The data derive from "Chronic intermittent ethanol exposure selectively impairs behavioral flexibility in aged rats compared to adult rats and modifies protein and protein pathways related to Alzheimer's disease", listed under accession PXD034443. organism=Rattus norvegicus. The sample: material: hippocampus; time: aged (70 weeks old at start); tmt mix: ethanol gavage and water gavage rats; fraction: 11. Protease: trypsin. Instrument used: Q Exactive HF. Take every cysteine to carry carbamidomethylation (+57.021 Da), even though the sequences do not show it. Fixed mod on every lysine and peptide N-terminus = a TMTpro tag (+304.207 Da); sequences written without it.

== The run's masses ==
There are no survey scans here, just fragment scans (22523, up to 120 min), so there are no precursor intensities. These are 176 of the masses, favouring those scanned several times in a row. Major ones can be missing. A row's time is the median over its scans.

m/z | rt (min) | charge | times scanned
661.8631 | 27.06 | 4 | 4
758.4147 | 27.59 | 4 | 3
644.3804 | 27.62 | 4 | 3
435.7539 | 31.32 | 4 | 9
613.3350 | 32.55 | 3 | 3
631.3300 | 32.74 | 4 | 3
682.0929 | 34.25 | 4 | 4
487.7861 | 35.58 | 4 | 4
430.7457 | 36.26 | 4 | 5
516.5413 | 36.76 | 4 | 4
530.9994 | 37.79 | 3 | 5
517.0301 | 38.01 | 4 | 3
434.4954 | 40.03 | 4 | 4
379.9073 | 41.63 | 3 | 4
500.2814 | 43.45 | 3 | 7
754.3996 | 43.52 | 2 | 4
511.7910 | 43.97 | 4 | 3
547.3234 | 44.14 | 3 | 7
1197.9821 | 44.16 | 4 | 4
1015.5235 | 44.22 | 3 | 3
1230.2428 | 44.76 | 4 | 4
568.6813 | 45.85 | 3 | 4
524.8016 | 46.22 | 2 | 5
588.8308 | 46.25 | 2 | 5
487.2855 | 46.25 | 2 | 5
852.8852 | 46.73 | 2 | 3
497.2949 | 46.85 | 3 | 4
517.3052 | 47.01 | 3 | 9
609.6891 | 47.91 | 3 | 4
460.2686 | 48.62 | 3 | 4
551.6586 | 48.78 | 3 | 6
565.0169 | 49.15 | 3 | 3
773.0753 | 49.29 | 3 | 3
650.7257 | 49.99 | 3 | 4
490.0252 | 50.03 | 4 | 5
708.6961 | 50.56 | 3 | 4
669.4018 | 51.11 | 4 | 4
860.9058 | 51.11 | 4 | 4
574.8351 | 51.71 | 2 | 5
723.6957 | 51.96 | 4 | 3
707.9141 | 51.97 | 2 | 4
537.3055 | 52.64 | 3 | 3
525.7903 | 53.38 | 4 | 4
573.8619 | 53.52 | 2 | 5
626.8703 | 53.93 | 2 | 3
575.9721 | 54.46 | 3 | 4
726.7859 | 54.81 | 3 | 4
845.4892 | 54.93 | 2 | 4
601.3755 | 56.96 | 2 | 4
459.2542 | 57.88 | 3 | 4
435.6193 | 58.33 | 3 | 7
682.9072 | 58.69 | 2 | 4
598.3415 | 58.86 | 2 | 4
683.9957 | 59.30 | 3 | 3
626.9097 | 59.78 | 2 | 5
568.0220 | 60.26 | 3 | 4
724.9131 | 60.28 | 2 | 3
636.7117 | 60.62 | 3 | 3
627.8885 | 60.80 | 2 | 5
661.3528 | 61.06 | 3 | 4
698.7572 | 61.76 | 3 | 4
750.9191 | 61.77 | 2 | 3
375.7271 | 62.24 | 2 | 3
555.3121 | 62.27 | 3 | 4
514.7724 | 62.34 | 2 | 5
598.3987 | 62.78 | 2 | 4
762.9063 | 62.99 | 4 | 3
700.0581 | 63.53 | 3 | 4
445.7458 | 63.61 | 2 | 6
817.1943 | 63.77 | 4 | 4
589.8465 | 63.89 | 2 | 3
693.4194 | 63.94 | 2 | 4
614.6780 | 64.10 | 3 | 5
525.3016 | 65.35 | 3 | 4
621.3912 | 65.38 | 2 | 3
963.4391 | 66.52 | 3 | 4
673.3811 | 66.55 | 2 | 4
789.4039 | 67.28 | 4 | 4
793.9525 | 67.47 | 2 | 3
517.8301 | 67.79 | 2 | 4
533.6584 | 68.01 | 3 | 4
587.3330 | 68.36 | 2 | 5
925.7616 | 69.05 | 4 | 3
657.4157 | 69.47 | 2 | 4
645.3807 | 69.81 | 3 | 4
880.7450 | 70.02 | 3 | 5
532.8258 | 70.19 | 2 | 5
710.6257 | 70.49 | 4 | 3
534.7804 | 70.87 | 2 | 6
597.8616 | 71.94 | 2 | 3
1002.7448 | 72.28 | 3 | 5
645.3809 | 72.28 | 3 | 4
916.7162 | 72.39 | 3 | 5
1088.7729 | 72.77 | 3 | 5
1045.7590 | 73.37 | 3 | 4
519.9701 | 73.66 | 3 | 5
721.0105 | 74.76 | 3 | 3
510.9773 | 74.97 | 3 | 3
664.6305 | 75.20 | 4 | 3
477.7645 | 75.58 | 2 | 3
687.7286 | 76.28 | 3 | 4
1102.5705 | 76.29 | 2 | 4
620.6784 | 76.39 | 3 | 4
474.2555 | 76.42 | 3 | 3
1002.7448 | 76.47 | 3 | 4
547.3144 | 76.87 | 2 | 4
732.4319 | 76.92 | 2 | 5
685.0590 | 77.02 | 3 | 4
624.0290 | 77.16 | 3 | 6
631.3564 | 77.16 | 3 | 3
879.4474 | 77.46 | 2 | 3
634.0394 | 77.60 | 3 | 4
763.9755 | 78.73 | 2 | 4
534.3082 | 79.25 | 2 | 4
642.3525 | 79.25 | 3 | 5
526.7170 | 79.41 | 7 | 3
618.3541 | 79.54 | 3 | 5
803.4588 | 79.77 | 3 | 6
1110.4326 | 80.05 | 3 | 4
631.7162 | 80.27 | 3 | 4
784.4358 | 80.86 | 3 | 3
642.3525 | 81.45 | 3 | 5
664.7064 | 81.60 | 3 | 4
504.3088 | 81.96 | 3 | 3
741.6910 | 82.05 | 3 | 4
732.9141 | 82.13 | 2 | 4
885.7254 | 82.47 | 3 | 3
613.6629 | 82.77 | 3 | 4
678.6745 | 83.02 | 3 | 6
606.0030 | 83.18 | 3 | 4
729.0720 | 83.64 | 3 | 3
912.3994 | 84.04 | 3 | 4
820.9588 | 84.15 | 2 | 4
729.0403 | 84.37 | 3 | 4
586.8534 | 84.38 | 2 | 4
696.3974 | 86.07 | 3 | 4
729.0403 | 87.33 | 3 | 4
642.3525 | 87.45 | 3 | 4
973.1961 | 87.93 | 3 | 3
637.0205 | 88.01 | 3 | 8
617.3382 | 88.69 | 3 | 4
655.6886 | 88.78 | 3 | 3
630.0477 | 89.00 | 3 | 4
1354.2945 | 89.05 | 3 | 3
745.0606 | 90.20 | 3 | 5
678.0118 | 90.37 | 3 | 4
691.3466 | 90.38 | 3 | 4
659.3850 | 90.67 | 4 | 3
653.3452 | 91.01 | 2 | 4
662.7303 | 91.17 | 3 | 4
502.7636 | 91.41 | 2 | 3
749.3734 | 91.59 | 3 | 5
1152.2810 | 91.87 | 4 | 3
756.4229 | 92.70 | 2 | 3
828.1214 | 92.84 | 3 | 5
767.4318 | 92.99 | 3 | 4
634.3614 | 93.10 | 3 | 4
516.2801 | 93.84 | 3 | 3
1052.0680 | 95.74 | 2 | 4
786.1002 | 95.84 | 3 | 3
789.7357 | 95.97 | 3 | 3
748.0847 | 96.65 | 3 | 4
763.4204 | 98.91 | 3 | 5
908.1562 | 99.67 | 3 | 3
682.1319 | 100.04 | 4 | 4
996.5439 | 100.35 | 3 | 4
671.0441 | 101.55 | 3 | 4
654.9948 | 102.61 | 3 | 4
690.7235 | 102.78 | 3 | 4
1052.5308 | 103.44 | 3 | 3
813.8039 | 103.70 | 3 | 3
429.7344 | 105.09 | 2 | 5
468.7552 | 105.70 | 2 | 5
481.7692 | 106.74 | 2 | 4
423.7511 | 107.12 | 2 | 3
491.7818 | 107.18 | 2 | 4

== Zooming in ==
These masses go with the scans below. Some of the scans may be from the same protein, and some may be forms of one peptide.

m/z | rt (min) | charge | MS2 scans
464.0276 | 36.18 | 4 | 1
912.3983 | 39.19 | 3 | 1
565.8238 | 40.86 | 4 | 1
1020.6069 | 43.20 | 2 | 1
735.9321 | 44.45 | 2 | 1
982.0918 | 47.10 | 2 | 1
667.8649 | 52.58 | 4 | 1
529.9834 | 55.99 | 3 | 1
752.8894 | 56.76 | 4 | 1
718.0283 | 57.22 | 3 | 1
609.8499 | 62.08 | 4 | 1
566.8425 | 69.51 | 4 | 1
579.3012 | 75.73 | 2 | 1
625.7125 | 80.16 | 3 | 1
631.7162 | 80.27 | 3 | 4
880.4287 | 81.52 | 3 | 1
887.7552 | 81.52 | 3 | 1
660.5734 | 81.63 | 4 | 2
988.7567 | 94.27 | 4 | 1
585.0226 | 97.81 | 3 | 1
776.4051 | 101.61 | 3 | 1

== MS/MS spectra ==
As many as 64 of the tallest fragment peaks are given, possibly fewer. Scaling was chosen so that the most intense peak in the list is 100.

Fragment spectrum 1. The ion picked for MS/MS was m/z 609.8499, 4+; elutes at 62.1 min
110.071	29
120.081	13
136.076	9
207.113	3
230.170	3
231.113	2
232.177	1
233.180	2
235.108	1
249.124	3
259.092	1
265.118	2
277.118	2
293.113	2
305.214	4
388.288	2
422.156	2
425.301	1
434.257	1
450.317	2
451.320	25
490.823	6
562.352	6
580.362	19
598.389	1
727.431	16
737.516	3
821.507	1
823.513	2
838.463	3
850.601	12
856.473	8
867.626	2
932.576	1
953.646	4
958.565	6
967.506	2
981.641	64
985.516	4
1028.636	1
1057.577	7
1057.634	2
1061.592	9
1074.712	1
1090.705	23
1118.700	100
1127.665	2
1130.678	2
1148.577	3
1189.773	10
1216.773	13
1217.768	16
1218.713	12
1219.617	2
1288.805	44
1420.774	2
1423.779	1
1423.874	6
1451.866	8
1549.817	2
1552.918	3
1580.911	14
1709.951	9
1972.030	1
Candidate peptides:
  KLMHVAYEEFEK	high
From: Cytoplasmic dynein 1 heavy chain 1 (Dync1h1, P38650)
Identified fragments: 451.320 -> y(1), 580.362 -> y(2), 727.431 -> y(3), 856.473 -> y(4), 985.516 -> y(5), 1148.577 -> y(6), 1219.617 -> y(7), 737.516 -> b(1), 850.601 -> b(2), 981.641 -> b(3), 1118.700 -> b(4), 1217.768 -> b(5), 1288.805 -> b(6), 1451.866 -> b(7), 1580.911 -> b(8), 1709.951 -> b(9), 562.352 -> y(2)-H2O, 838.463 -> y(4)-H2O, 967.506 -> y(5)-H2O, 953.646 -> a(3), 1090.705 -> a(4), 1189.773 -> a(5), 1423.874 -> a(7), 1552.918 -> a(8), 207.113 -> AY-CO internal, 235.108 -> AY internal, 249.124 -> EF-CO internal, 259.092 -> EE internal, 265.118 -> YE-CO internal, 277.118 -> EF internal, 293.113 -> YE internal, 422.156 -> YEE internal, 110.071 -> imm(H), 120.081 -> imm(F), 136.076 -> imm(Y), 305.214 -> whole tag

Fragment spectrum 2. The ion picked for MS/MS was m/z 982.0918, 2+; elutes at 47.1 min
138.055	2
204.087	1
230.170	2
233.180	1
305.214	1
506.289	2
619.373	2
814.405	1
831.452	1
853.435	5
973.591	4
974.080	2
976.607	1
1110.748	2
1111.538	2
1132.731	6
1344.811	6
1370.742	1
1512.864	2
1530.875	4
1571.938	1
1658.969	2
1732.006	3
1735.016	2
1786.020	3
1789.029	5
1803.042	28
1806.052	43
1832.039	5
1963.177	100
Candidate peptides:
  SNLPDNLKK with a sodium ion in place of a proton (+21.982 Da); the site is not settled	low
From: Cytoplasmic dynein 1 heavy chain 1 (Dync1h1, P38650), if the peptide is right
Identified fragments: 1110.748 -> y(4), 1344.811 -> y(6), 1571.938 -> y(8), 506.289 -> b(2), 619.373 -> b(3), 853.435 -> b(5), 1512.864 -> b(8), 1963.177 -> parent, 305.214 -> whole tag

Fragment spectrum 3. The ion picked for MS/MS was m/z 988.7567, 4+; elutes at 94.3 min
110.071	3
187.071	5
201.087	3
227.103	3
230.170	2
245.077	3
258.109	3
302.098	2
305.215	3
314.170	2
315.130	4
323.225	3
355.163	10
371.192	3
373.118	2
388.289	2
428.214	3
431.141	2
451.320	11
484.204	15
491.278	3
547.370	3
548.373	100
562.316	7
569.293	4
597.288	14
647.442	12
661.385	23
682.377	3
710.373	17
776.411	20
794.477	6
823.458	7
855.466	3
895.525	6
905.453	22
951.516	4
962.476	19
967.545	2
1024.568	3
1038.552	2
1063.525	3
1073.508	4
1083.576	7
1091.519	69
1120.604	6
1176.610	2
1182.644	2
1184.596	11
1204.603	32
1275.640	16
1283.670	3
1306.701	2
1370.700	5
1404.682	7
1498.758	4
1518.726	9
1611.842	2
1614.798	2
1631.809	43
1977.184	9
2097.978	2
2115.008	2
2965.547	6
Candidate peptides:
  GEAVDEGEIAENLPEQEILIQSVCETM[Oxidation]VPK	high
From: a variant or close relative of Cytoplasmic dynein 1 heavy chain 1 (Dync1h1, P38650)
Identified fragments: 451.320 -> y(1), 548.373 -> y(2), 647.442 -> y(3), 794.477 -> y(4), 895.525 -> y(5), 1024.568 -> y(6), 1184.596 -> y(7), 1283.670 -> y(8), 1370.700 -> y(9), 1498.758 -> y(10), 1611.842 -> y(11), 491.278 -> b(2), 562.316 -> b(3), 661.385 -> b(4), 776.411 -> b(5), 905.453 -> b(6), 962.476 -> b(7), 1091.519 -> b(8), 1204.603 -> b(9), 1275.640 -> b(10), 1404.682 -> b(11), 1518.726 -> b(12), 1631.809 -> b(13), 2115.008 -> b(17), 1120.604 -> y(7)-CH4SO, 1306.701 -> y(9)-CH4SO, 1073.508 -> b(8)-H2O, 2097.978 -> b(17)-NH3, 1063.525 -> a(8), 1176.610 -> a(9), 187.071 -> EG internal, 201.087 -> EA internal, 227.103 -> PE internal, 245.077 -> DE internal, 258.109 -> EQ internal, 302.098 -> DEG internal, 314.170 -> EIA internal, 315.130 -> AEN internal, 355.163 -> PEQ internal, 371.192 -> QEI internal, 428.214 -> IAEN internal, 431.141 -> DEGE internal, 484.204 -> PEQE internal, 597.288 -> PEQEI internal, 710.373 -> PEQEIL internal, 305.215 -> whole tag

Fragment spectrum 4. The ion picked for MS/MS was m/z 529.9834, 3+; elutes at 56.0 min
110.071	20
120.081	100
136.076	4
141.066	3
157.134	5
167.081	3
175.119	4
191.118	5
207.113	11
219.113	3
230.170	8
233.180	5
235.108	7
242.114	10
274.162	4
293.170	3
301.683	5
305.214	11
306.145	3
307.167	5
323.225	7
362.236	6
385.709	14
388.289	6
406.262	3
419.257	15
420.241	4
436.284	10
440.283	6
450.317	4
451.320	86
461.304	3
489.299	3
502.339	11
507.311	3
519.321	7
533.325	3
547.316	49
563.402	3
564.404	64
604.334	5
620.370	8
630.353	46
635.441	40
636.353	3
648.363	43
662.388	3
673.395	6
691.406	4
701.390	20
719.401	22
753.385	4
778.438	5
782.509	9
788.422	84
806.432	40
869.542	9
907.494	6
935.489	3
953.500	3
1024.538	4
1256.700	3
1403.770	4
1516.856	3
Candidate peptides:
  GGQTASFALK	high
From: GTP-binding protein 1 (Gtpbp1, D2XV59)
Identified fragments: 451.320 -> y(1), 564.404 -> y(2), 635.441 -> y(3), 782.509 -> y(4), 869.542 -> y(5), 362.236 -> b(1), 419.257 -> b(2), 547.316 -> b(3), 648.363 -> b(4), 719.401 -> b(5), 806.432 -> b(6), 953.500 -> b(7), 1024.538 -> b(8), 630.353 -> b(4)-H2O, 701.390 -> b(5)-H2O, 788.422 -> b(6)-H2O, 935.489 -> b(7)-H2O, 519.321 -> a(3), 620.370 -> a(4), 691.406 -> a(5), 778.438 -> a(6), 191.118 -> FA-CO internal, 207.113 -> SF-CO internal, 219.113 -> FA internal, 235.108 -> SF internal, 306.145 -> ASF internal, 120.081 -> imm(F), 305.214 -> whole tag

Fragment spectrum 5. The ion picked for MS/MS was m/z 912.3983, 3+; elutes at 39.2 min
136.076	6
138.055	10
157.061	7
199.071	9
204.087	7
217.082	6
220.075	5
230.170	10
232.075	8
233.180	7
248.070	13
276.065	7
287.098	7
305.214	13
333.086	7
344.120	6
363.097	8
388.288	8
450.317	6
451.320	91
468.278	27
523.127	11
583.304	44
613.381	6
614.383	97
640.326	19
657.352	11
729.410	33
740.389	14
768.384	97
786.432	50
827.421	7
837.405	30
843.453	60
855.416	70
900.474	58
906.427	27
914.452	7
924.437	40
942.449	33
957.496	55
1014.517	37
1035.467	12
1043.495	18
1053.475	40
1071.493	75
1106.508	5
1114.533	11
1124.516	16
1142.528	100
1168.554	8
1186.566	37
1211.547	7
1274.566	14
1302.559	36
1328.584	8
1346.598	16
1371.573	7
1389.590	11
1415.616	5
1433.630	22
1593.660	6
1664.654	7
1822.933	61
Candidate peptides:
  YDGQSSEACSCDGGGGGGDYK	high
From: Extracellular sulfatase (Sulf2, A0A8I6A3G4)
Identified fragments: 451.320 -> y(1), 614.383 -> y(2), 729.410 -> y(3), 786.432 -> y(4), 843.453 -> y(5), 900.474 -> y(6), 957.496 -> y(7), 1014.517 -> y(8), 1186.566 -> y(10), 1346.598 -> y(11), 1433.630 -> y(12), 1593.660 -> y(13), 468.278 -> b(1), 583.304 -> b(2), 640.326 -> b(3), 768.384 -> b(4), 855.416 -> b(5), 942.449 -> b(6), 1071.493 -> b(7), 1142.528 -> b(8), 1302.559 -> b(9), 1389.590 -> b(10), 1664.654 -> b(12), 1168.554 -> y(10)-H2O, 1328.584 -> y(11)-H2O, 1415.616 -> y(12)-H2O, 837.405 -> b(5)-H2O, 924.437 -> b(6)-H2O, 1053.475 -> b(7)-H2O, 1124.516 -> b(8)-H2O, 1371.573 -> b(10)-H2O, 740.389 -> a(4), 827.421 -> a(5), 914.452 -> a(6), 1043.495 -> a(7), 1114.533 -> a(8), 1274.566 -> a(9), 199.071 -> SE-H2O internal, 217.082 -> SE internal, 220.075 -> CS-CO internal, 232.075 -> AC internal, 248.070 -> CS internal, 276.065 -> CD internal, 287.098 -> DGGG internal, 333.086 -> CDG internal, 363.097 -> SCD internal, 523.127 -> CSCD internal, 136.076 -> imm(Y), 305.214 -> whole tag

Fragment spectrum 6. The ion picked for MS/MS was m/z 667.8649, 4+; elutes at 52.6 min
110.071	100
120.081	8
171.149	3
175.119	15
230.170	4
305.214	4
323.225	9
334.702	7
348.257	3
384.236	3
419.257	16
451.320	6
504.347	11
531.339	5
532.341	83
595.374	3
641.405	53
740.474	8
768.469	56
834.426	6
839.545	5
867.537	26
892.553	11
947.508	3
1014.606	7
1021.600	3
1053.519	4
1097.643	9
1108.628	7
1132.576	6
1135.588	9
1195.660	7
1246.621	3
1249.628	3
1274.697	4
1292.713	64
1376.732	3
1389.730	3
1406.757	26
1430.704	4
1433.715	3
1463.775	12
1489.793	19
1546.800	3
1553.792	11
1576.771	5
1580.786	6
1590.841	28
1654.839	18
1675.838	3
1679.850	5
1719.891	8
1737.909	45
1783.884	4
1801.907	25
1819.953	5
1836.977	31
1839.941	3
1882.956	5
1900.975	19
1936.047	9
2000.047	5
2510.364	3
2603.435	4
Candidate peptides:
  NLHVVFTM[Oxidation]NPSSEGLKDR	high
From: Cytoplasmic dynein 1 heavy chain 1 (Dync1h1, P38650)
Identified fragments: 175.119 -> y(1), 892.553 -> y(5), 1021.600 -> y(6), 1108.628 -> y(7), 1195.660 -> y(8), 1292.713 -> y(9), 1406.757 -> y(10), 1553.792 -> y(11), 1654.839 -> y(12), 1801.907 -> y(13), 1900.975 -> y(14), 2000.047 -> y(15), 419.257 -> b(1), 532.341 -> b(2), 768.469 -> b(4), 867.537 -> b(5), 1014.606 -> b(6), 1376.732 -> b(9), 1274.697 -> y(9)-H2O, 1389.730 -> y(10)-NH3, 1489.793 -> y(11)-CH4SO, 1590.841 -> y(12)-CH4SO, 1737.909 -> y(13)-CH4SO, 1783.884 -> y(13)-H2O, 1836.977 -> y(14)-CH4SO, 1882.956 -> y(14)-H2O, 1936.047 -> y(15)-CH4SO, 1097.643 -> b(7)-H2O, 504.347 -> a(2), 641.405 -> a(3), 740.474 -> a(4), 839.545 -> a(5), 110.071 -> imm(H), 120.081 -> imm(F), 305.214 -> whole tag

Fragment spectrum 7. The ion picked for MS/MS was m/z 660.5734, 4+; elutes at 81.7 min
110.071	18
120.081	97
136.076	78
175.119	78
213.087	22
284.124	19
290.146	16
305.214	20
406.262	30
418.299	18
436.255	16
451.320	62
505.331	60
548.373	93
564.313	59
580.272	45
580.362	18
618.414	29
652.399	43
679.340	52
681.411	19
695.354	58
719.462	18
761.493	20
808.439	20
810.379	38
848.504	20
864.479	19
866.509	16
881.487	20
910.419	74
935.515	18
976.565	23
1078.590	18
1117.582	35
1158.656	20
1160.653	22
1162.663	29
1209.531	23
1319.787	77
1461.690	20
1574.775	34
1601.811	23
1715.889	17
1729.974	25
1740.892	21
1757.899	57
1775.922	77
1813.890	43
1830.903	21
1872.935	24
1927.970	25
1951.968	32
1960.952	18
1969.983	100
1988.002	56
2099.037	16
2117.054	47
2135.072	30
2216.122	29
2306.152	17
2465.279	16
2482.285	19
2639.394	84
Candidate peptides:
  MQMLEDEDDLAYAETEK	high
From: Cytoplasmic dynein 1 heavy chain 1 (Dync1h1, P38650)
Identified fragments: 451.320 -> y(1), 580.362 -> y(2), 681.411 -> y(3), 881.487 -> y(5), 436.255 -> b(1), 564.313 -> b(2), 695.354 -> b(3), 808.439 -> b(4), 136.076 -> imm(Y), 305.214 -> whole tag

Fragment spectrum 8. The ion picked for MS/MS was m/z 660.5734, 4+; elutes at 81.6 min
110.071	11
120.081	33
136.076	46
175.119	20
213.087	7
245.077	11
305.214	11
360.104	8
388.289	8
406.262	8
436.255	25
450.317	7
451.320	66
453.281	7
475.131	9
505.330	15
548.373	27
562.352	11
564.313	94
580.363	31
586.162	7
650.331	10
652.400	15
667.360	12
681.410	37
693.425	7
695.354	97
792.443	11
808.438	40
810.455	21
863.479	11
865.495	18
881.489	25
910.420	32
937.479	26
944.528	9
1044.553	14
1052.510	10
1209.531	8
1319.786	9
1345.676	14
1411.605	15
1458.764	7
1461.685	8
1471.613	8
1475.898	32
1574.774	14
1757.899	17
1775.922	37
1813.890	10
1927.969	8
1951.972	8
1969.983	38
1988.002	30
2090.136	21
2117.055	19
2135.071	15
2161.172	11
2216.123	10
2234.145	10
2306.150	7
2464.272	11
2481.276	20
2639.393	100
Same precursor as scan 7 and at about the same time. Shared peaks include that scan's b(1), b(2), b(3), b(4), y(1), y(2), y(3) and y(5).
Candidate peptides:
  MQMLEDEDDLAYAETEK	high
From: Cytoplasmic dynein 1 heavy chain 1 (Dync1h1, P38650)
Identified fragments: 451.320 -> y(1), 580.363 -> y(2), 681.410 -> y(3), 810.455 -> y(4), 881.489 -> y(5), 1044.553 -> y(6), 436.255 -> b(1), 564.313 -> b(2), 695.354 -> b(3), 808.438 -> b(4), 937.479 -> b(5), 1052.510 -> b(6), 1411.605 -> b(9), 562.352 -> y(2)-H2O, 792.443 -> y(4)-H2O, 863.479 -> y(5)-H2O, 667.360 -> a(3), 245.077 -> ED internal, 360.104 -> DED internal, 475.131 -> DEDD internal, 136.076 -> imm(Y), 305.214 -> whole tag

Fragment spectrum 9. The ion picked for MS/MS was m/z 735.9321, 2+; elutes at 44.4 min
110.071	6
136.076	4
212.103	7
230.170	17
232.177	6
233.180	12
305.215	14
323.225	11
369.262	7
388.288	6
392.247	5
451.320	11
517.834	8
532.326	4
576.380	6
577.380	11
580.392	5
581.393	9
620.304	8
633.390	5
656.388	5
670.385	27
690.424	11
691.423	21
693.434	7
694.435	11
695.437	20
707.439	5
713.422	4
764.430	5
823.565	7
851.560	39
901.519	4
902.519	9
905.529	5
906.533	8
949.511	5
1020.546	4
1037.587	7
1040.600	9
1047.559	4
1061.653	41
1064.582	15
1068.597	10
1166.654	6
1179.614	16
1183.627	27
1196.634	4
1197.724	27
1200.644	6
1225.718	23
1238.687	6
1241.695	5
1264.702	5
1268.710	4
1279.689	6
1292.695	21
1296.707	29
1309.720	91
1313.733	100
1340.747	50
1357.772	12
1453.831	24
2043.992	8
Candidate peptides:
  SIQMANAK	medium
From: Cytoplasmic dynein 1 heavy chain 1 (Dync1h1, P38650), if the peptide is right
Identified fragments: 451.320 -> y(1), 707.439 -> y(4), 392.247 -> b(1), 633.390 -> b(3), 764.430 -> b(4), 949.511 -> b(6), 1020.546 -> b(7), 305.215 -> whole tag

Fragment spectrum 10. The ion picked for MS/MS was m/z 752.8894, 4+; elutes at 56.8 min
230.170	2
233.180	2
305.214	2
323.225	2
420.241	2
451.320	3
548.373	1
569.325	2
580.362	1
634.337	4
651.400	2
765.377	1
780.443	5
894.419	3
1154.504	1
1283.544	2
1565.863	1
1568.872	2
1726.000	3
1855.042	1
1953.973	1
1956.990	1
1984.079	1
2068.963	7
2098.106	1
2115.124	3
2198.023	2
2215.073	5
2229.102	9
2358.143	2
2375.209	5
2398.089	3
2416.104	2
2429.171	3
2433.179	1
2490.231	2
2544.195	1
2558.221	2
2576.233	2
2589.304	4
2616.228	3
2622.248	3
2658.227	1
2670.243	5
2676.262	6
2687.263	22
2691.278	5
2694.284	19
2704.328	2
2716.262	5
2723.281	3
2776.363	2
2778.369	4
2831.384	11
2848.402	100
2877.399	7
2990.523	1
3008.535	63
Candidate peptides:
  DVDMEMEEIRKEDEAEK	high
From: Solute carrier family 2, facilitated glucose transporter member 5 (Slc2a5, P43427)
Identified fragments: 451.320 -> y(1), 580.362 -> y(2), 651.400 -> y(3), 780.443 -> y(4), 1726.000 -> y(9), 1855.042 -> y(10), 1984.079 -> y(11), 2115.124 -> y(12), 2375.209 -> y(14), 2490.231 -> y(15), 2589.304 -> y(16), 420.241 -> b(1), 634.337 -> b(3), 765.377 -> b(4), 894.419 -> b(5), 1154.504 -> b(7), 1283.544 -> b(8), 2229.102 -> b(13), 2358.143 -> b(14), 2429.171 -> b(15), 2558.221 -> b(16), 2098.106 -> y(12)-NH3, 3008.535 -> parent, 305.214 -> whole tag

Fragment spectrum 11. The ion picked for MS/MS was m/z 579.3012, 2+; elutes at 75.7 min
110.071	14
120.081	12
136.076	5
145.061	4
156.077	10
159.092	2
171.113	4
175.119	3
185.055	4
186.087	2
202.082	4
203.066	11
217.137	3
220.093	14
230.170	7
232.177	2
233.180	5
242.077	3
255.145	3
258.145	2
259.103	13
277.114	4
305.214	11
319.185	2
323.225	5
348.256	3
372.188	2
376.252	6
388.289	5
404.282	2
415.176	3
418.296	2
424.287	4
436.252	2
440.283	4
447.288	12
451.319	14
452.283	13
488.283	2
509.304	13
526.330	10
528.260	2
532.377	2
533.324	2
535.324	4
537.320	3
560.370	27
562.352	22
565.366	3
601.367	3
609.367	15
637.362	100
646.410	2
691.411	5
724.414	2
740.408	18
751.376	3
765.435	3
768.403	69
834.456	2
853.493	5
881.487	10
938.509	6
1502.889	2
Candidate peptides:
  FGQMLGSN	high
From: Cytoplasmic dynein 1 heavy chain 1 (Dync1h1, P38650)
Identified fragments: 220.093 -> y(2), 277.114 -> y(3), 452.283 -> b(1), 509.304 -> b(2), 637.362 -> b(3), 768.403 -> b(4), 881.487 -> b(5), 938.509 -> b(6), 202.082 -> y(2)-H2O, 203.066 -> y(2)-NH3, 259.103 -> y(3)-H2O, 372.188 -> y(4)-H2O, 751.376 -> b(4)-NH3, 424.287 -> a(1), 609.367 -> a(3), 740.408 -> a(4), 853.493 -> a(5), 145.061 -> GS internal, 171.113 -> LG internal, 186.087 -> GQ internal, 258.145 -> LGS internal, 120.081 -> imm(F), 305.214 -> whole tag

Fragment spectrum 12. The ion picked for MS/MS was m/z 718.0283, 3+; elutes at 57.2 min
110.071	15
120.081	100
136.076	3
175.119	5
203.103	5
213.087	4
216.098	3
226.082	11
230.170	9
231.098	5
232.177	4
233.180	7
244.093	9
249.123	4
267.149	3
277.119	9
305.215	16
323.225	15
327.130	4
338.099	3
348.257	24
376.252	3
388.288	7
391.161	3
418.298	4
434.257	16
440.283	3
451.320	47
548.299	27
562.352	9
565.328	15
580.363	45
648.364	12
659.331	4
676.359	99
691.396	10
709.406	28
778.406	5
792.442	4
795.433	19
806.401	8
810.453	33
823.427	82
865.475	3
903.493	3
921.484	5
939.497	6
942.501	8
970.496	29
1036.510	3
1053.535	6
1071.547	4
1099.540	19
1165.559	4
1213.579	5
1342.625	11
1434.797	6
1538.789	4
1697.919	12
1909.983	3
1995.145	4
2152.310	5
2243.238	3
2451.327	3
Candidate peptides:
  ENQFFENETEEK	high
From: Discs large MAGUK scaffold protein 2 (Dlg2, A0A8I5ZK38)
Identified fragments: 451.320 -> y(1), 580.363 -> y(2), 709.406 -> y(3), 810.453 -> y(4), 939.497 -> y(5), 1053.535 -> y(6), 434.257 -> b(1), 548.299 -> b(2), 676.359 -> b(3), 823.427 -> b(4), 970.496 -> b(5), 1099.540 -> b(6), 1213.579 -> b(7), 1342.625 -> b(8), 562.352 -> y(2)-H2O, 691.396 -> y(3)-H2O, 792.442 -> y(4)-H2O, 921.484 -> y(5)-H2O, 1036.510 -> y(6)-NH3, 1165.559 -> y(7)-NH3, 659.331 -> b(3)-NH3, 806.401 -> b(4)-NH3, 648.364 -> a(3), 795.433 -> a(4), 942.501 -> a(5), 1071.547 -> a(6), 203.103 -> ET-CO internal, 213.087 -> ET-H2O internal, 216.098 -> EN-CO internal, 226.082 -> EN-H2O internal, 231.098 -> ET internal, 244.093 -> EN internal, 249.123 -> FE-CO internal, 277.119 -> FE internal, 391.161 -> FEN internal, 120.081 -> imm(F), 305.215 -> whole tag

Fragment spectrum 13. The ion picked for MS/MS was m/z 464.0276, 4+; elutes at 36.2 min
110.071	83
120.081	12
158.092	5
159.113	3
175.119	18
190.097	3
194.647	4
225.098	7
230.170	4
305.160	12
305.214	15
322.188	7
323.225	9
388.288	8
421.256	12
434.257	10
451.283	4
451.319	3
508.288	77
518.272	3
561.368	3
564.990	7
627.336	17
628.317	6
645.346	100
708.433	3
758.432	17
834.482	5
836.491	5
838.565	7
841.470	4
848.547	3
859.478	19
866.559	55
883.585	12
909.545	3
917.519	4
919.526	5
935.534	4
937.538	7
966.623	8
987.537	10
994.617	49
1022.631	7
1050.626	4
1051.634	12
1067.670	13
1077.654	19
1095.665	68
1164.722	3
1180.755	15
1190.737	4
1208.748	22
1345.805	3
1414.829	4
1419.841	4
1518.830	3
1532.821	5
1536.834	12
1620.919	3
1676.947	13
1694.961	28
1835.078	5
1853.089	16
Candidate peptides:
  EKQTIHSVFR	high
From: ATP-binding cassette sub-family D member 3 (Abcd3, P16970)
Identified fragments: 175.119 -> y(1), 322.188 -> y(2), 421.256 -> y(3), 508.288 -> y(4), 645.346 -> y(5), 758.432 -> y(6), 859.478 -> y(7), 987.537 -> y(8), 1419.841 -> y(9), 434.257 -> b(1), 866.559 -> b(2), 994.617 -> b(3), 1095.665 -> b(4), 1208.748 -> b(5), 1345.805 -> b(6), 158.092 -> y(1)-NH3, 305.160 -> y(2)-NH3, 627.336 -> y(5)-H2O, 628.317 -> y(5)-NH3, 841.470 -> y(7)-H2O, 848.547 -> b(2)-H2O, 1077.654 -> b(4)-H2O, 1190.737 -> b(5)-H2O, 1414.829 -> b(7)-H2O, 838.565 -> a(2), 966.623 -> a(3), 1067.670 -> a(4), 1180.755 -> a(5), 1853.089 -> parent, 225.098 -> HS internal, 561.368 -> KQ internal, 110.071 -> imm(H), 120.081 -> imm(F), 305.214 -> whole tag

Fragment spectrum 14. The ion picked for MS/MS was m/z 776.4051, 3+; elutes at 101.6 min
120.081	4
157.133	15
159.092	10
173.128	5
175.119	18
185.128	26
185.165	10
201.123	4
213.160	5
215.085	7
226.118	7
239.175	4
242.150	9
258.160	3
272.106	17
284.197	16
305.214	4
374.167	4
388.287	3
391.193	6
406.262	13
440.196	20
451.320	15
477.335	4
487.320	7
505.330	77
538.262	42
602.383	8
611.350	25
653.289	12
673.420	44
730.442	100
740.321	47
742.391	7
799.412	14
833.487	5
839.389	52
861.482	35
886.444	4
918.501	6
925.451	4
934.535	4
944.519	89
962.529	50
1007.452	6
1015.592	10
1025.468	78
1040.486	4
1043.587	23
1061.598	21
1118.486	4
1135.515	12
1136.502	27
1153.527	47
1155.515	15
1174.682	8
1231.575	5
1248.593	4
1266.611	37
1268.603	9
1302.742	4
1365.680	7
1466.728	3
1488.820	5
Candidate peptides:
  TVPAGMTVIQWVSDFSER	high
From: Cytoplasmic dynein 1 heavy chain 1 (Dync1h1, P38650)
Identified fragments: 175.119 -> y(1), 391.193 -> y(3), 538.262 -> y(4), 653.289 -> y(5), 740.321 -> y(6), 839.389 -> y(7), 1025.468 -> y(8), 1153.527 -> y(9), 1266.611 -> y(10), 1365.680 -> y(11), 1466.728 -> y(12), 406.262 -> b(1), 505.330 -> b(2), 602.383 -> b(3), 673.420 -> b(4), 730.442 -> b(5), 861.482 -> b(6), 962.529 -> b(7), 1061.598 -> b(8), 1174.682 -> b(9), 1302.742 -> b(10), 1488.820 -> b(11), 374.167 -> y(3)-NH3, 1007.452 -> y(8)-H2O, 1135.515 -> y(9)-H2O, 1136.502 -> y(9)-NH3, 1248.593 -> y(10)-H2O, 487.320 -> b(2)-H2O, 944.519 -> b(7)-H2O, 1043.587 -> b(8)-H2O, 477.335 -> a(2), 833.487 -> a(6), 934.535 -> a(7), 173.128 -> TV-CO internal, 185.165 -> VI-CO internal, 201.123 -> TV internal, 213.160 -> VI internal, 226.118 -> PAG internal, 242.150 -> IQ internal, 120.081 -> imm(F), 159.092 -> imm(W), 305.214 -> whole tag

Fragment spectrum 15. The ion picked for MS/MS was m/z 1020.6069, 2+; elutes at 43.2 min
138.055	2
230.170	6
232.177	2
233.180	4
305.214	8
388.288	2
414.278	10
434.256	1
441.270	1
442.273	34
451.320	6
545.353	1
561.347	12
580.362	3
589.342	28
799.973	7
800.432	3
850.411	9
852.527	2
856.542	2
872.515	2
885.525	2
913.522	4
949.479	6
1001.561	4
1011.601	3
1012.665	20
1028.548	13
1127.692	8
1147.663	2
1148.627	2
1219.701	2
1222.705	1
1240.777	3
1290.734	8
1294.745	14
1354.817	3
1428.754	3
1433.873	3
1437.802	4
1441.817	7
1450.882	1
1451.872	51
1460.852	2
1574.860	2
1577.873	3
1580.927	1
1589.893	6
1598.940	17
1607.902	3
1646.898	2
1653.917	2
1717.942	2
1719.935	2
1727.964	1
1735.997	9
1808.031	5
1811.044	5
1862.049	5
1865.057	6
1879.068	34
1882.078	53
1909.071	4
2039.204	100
Candidate peptides:
  HFPNIDKEK	high
From: Cytoplasmic dynein 1 heavy chain 1 (Dync1h1, P38650)
Identified fragments: 451.320 -> y(1), 580.362 -> y(2), 1012.665 -> y(3), 1127.692 -> y(4), 1240.777 -> y(5), 1354.817 -> y(6), 1451.872 -> y(7), 1598.940 -> y(8), 799.973 -> y(8)²⁺, 442.273 -> b(1), 589.342 -> b(2), 800.432 -> b(4), 913.522 -> b(5), 1028.548 -> b(6), 1460.852 -> b(7), 1589.893 -> b(8), 1433.873 -> y(7)-H2O, 1580.927 -> y(8)-H2O, 414.278 -> a(1), 561.347 -> a(2), 885.525 -> a(5), 1011.601 -> parent-H2O²⁺, 872.515 -> PNIDK internal, 1001.561 -> PNIDKE internal, 305.214 -> whole tag

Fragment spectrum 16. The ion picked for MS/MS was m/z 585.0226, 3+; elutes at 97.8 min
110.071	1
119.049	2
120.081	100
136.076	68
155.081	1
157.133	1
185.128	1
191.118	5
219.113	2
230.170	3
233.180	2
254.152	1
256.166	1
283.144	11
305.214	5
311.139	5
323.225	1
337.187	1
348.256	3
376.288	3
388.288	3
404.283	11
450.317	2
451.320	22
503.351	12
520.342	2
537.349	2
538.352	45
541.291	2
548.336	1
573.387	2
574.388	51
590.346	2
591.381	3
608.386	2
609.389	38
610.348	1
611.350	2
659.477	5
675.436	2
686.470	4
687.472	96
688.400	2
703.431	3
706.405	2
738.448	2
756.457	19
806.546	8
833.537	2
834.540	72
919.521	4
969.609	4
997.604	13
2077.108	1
Candidate peptides:
  VVALFYFASK	high
From: Apoptosis regulator BAX (Bax, Q63690)
Identified fragments: 451.320 -> y(1), 538.352 -> y(2), 609.389 -> y(3), 756.457 -> y(4), 919.521 -> y(5), 590.346 -> y(7)²⁺, 404.283 -> b(1), 503.351 -> b(2), 574.388 -> b(3), 687.472 -> b(4), 834.540 -> b(5), 997.604 -> b(6), 520.342 -> y(2)-H2O, 591.381 -> y(3)-H2O, 738.448 -> y(4)-H2O, 376.288 -> a(1), 659.477 -> a(4), 806.546 -> a(5), 969.609 -> a(6), 157.133 -> AL-CO internal, 185.128 -> AL internal, 191.118 -> FA-CO internal, 219.113 -> FA internal, 283.144 -> FY-CO internal, 311.139 -> FY internal, 120.081 -> imm(F), 136.076 -> imm(Y), 305.214 -> whole tag

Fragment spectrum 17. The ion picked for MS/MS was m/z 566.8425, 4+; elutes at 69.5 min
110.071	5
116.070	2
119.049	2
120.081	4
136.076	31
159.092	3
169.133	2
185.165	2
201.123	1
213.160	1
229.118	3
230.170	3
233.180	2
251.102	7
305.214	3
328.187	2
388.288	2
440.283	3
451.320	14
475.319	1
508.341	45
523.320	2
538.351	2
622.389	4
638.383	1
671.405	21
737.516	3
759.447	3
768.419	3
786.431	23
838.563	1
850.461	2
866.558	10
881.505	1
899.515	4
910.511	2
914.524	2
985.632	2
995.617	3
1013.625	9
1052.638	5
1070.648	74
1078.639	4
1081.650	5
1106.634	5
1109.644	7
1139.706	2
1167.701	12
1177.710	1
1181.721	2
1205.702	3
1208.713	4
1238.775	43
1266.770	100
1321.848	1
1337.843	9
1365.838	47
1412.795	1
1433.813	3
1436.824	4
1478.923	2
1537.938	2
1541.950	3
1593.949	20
Candidate peptides:
  KEFGPVVIDYGK	high
From: Cytoplasmic dynein 1 heavy chain 1 (Dync1h1, P38650)
Identified fragments: 451.320 -> y(1), 508.341 -> y(2), 671.405 -> y(3), 786.431 -> y(4), 899.515 -> y(5), 737.516 -> b(1), 866.558 -> b(2), 1013.625 -> b(3), 1070.648 -> b(4), 1167.701 -> b(5), 1266.770 -> b(6), 1365.838 -> b(7), 1478.923 -> b(8), 1593.949 -> b(9), 768.419 -> y(4)-H2O, 881.505 -> y(5)-H2O, 995.617 -> b(3)-H2O, 1052.638 -> b(4)-H2O, 838.563 -> a(2), 985.632 -> a(3), 1139.706 -> a(5), 1238.775 -> a(6), 1337.843 -> a(7), 185.165 -> VI-CO internal, 201.123 -> ID-CO internal, 213.160 -> VI internal, 229.118 -> ID internal, 328.187 -> VID internal, 120.081 -> imm(F), 136.076 -> imm(Y), 305.214 -> whole tag

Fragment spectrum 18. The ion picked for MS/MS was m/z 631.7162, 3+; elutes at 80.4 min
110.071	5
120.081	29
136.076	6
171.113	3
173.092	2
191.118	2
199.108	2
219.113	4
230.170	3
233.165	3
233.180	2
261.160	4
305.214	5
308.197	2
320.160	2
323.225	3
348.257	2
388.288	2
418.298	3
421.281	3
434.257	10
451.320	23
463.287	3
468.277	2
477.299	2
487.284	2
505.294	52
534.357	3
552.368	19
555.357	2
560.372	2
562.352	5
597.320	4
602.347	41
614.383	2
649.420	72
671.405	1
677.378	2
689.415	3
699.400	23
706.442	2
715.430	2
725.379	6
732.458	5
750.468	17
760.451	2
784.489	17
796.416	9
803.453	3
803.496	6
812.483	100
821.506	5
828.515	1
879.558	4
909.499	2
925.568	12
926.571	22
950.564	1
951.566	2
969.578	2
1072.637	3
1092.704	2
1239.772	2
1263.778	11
Candidate peptides:
  EAPPIIFATPTK	high
From: Cytochrome c oxidase subunit 7A2-like, mitochondrial (Cox7a2l_predicted, A6H9M3)
Identified fragments: 451.320 -> y(1), 552.368 -> y(2), 649.420 -> y(3), 750.468 -> y(4), 821.506 -> y(5), 434.257 -> b(1), 505.294 -> b(2), 602.347 -> b(3), 699.400 -> b(4), 812.483 -> b(5), 925.568 -> b(6), 1072.637 -> b(7), 534.357 -> y(2)-H2O, 732.458 -> y(4)-H2O, 803.496 -> y(5)-H2O, 950.564 -> y(6)-H2O, 487.284 -> b(2)-H2O, 477.299 -> a(2), 671.405 -> a(4), 784.489 -> a(5), 171.113 -> TP-CO internal, 173.092 -> AT internal, 191.118 -> FA-CO internal, 199.108 -> TP internal, 219.113 -> FA internal, 233.165 -> IF-CO internal, 261.160 -> IF internal, 308.197 -> PPI internal, 320.160 -> FAT internal, 421.281 -> PPII internal, 120.081 -> imm(F), 305.214 -> whole tag

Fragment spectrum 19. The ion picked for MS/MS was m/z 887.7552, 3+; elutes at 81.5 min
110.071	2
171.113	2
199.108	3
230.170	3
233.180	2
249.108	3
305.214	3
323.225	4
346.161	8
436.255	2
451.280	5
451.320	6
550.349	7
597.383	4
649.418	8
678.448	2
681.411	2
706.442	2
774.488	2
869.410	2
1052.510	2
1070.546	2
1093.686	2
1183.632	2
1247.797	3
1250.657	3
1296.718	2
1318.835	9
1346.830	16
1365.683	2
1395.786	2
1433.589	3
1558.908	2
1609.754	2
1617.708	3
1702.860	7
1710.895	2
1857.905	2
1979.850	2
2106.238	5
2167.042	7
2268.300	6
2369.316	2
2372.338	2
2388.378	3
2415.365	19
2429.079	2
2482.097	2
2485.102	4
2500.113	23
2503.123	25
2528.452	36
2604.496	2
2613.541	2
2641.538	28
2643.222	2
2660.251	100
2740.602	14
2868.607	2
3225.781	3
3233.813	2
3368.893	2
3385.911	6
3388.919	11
Candidate peptides:
  MQMLEDEDDLAYAETEK with a sodium ion in place of a proton (+21.982 Da); the site is not settled	low
From: Cytoplasmic dynein 1 heavy chain 1 (Dync1h1, P38650), if the peptide is right
Identified fragments: 451.320 -> y(1), 681.411 -> y(3), 1365.683 -> y(9), 1609.754 -> y(11), 436.255 -> b(1), 1052.510 -> b(6), 1433.589 -> b(9), 1617.708 -> b(11), 305.214 -> whole tag

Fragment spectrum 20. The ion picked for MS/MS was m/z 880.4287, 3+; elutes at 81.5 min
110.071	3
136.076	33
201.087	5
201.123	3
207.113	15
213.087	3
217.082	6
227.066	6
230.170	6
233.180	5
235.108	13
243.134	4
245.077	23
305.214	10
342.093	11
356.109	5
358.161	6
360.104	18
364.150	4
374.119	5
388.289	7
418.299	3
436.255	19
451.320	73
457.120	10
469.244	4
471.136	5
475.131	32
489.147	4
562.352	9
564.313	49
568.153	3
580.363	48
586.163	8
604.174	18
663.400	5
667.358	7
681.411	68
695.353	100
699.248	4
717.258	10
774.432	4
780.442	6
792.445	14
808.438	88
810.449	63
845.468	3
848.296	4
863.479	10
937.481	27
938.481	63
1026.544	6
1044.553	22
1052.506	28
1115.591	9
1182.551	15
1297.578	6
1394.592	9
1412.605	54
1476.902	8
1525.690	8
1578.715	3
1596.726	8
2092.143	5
Same neutral mass as scan 7, in a different charge state and at about the same time. Recurring here: scan 7's b(1), b(2), b(3), b(4), y(1), y(2) and y(3).
Candidate peptides:
  MQMLEDEDDLAYAETEK	high
From: Cytoplasmic dynein 1 heavy chain 1 (Dync1h1, P38650)
Identified fragments: 451.320 -> y(1), 580.363 -> y(2), 681.411 -> y(3), 810.449 -> y(4), 1044.553 -> y(6), 1115.591 -> y(7), 436.255 -> b(1), 564.313 -> b(2), 695.353 -> b(3), 808.438 -> b(4), 937.481 -> b(5), 1052.506 -> b(6), 562.352 -> y(2)-H2O, 663.400 -> y(3)-H2O, 792.445 -> y(4)-H2O, 863.479 -> y(5)-H2O, 1026.544 -> y(6)-H2O, 667.358 -> a(3), 780.442 -> a(4), 201.087 -> AE internal, 207.113 -> AY-CO internal, 217.082 -> ED-CO internal, 227.066 -> ED-H2O internal, 235.108 -> AY internal, 243.134 -> LE internal, 245.077 -> ED internal, 342.093 -> DED-H2O internal, 356.109 -> EDE-H2O internal, 358.161 -> LED internal, 360.104 -> DED internal, 364.150 -> YAE internal, 374.119 -> EDE internal, 475.131 -> DEDD internal, 489.147 -> EDED internal, 136.076 -> imm(Y), 305.214 -> whole tag

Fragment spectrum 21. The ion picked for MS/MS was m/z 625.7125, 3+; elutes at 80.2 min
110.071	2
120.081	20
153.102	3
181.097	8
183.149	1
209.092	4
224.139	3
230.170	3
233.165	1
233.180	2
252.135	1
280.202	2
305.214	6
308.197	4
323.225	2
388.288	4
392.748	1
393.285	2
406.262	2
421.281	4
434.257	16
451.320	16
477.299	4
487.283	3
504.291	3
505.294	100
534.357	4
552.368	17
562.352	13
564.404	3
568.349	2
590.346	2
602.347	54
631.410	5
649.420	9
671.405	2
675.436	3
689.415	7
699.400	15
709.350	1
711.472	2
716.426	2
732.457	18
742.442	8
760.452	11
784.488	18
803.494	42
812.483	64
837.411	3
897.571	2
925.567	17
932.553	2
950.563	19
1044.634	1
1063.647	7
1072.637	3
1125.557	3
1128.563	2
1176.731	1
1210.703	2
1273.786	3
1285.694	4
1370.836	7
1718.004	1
Candidate peptides: no reliable match

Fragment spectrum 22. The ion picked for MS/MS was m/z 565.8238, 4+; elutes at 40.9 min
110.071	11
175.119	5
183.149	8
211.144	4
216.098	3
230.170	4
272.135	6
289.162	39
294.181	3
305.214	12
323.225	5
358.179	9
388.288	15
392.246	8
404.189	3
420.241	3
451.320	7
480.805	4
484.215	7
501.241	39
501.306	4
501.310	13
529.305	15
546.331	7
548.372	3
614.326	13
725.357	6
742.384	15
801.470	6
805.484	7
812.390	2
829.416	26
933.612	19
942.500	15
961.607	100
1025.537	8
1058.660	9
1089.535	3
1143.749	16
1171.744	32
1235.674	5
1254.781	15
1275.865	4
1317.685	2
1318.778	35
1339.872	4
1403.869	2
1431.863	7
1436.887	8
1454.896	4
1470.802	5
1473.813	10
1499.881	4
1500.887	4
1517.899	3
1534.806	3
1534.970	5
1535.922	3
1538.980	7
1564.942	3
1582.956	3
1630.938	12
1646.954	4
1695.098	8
Candidate peptides:
  SHKPLM[Oxidation]LSQLPDNR	high
From: small monomeric GTPase (Rab33b, A6JV69)
Identified fragments: 175.119 -> y(1), 289.162 -> y(2), 404.189 -> y(3), 501.241 -> y(4), 614.326 -> y(5), 742.384 -> y(6), 829.416 -> y(7), 942.500 -> y(8), 1089.535 -> y(9), 392.246 -> b(1), 529.305 -> b(2), 961.607 -> b(3), 1058.660 -> b(4), 1171.744 -> b(5), 1318.778 -> b(6), 1431.863 -> b(7), 1646.954 -> b(9), 272.135 -> y(2)-NH3, 484.215 -> y(4)-NH3, 725.357 -> y(6)-NH3, 812.390 -> y(7)-NH3, 1025.537 -> y(9)-CH4SO, 1235.674 -> y(11)-CH4SO, 1254.781 -> b(6)-CH4SO, 1454.896 -> b(8)-CH4SO, 1500.887 -> b(8)-H2O, 1582.956 -> b(9)-CH4SO, 501.310 -> a(2), 933.612 -> a(3), 1143.749 -> a(5), 1403.869 -> a(7), 183.149 -> PL-CO internal, 211.144 -> PL internal, 216.098 -> SQ internal, 358.179 -> PLM[Oxidation] internal, 110.071 -> imm(H), 305.214 -> whole tag

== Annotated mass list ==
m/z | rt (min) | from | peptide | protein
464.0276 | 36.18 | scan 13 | EKQTIHSVFR | Abcd3
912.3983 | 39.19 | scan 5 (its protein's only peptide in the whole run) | YDGQSSEACSCDGGGGGGDYK | Sulf2 (rests on one peptide)
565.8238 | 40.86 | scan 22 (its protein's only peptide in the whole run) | SHKPLM[Oxidation]LSQLPDNR | Rab33b (rests on one peptide)
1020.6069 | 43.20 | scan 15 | HFPNIDKEK | Dync1h1
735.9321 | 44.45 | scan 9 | SIQMANAK (uncertain) | Dync1h1, if the peptide is right
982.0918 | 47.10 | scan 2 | SNLPDNLKK plus a sodium ion in place of a proton (+21.982 Da), site not determined (only a guess) | Dync1h1, if the peptide is right
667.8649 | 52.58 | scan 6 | NLHVVFTM[Oxidation]NPSSEGLKDR | Dync1h1
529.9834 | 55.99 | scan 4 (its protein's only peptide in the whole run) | GGQTASFALK | Gtpbp1 (rests on one peptide)
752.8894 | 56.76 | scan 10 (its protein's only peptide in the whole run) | DVDMEMEEIRKEDEAEK | Slc2a5 (rests on one peptide)
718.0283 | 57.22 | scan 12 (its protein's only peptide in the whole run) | ENQFFENETEEK | Dlg2 (rests on one peptide)
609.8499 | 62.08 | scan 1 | KLMHVAYEEFEK | Dync1h1
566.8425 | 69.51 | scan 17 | KEFGPVVIDYGK | Dync1h1
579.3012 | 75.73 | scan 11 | FGQMLGSN | Dync1h1
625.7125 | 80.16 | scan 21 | unassigned | -
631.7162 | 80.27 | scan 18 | EAPPIIFATPTK | Cytochrome c oxidase subunit 7A2-like, mitochondrial (A6H9M3)
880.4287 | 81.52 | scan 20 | MQMLEDEDDLAYAETEK | Dync1h1
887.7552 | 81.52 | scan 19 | MQMLEDEDDLAYAETEK, carrying a sodium ion in place of a proton (+21.982 Da) at an undetermined site (only a guess) | Dync1h1, if the peptide is right
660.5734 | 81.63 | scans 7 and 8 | MQMLEDEDDLAYAETEK | Dync1h1
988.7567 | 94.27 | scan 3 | GEAVDEGEIAENLPEQEILIQSVCETM[Oxidation]VPK | a variant or close relative of Dync1h1
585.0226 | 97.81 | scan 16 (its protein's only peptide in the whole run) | VVALFYFASK | Bax (rests on one peptide)
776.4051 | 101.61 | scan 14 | TVPAGMTVIQWVSDFSER | Dync1h1

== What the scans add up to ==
- Scans 1, 3, 6, 7, 8, 11, 14, 15, 17 and 20: 8 peptides of Cytoplasmic dynein 1 heavy chain 1 (Dync1h1, P38650) or of its close relatives. Scans 2, 9 and 19 may belong here too.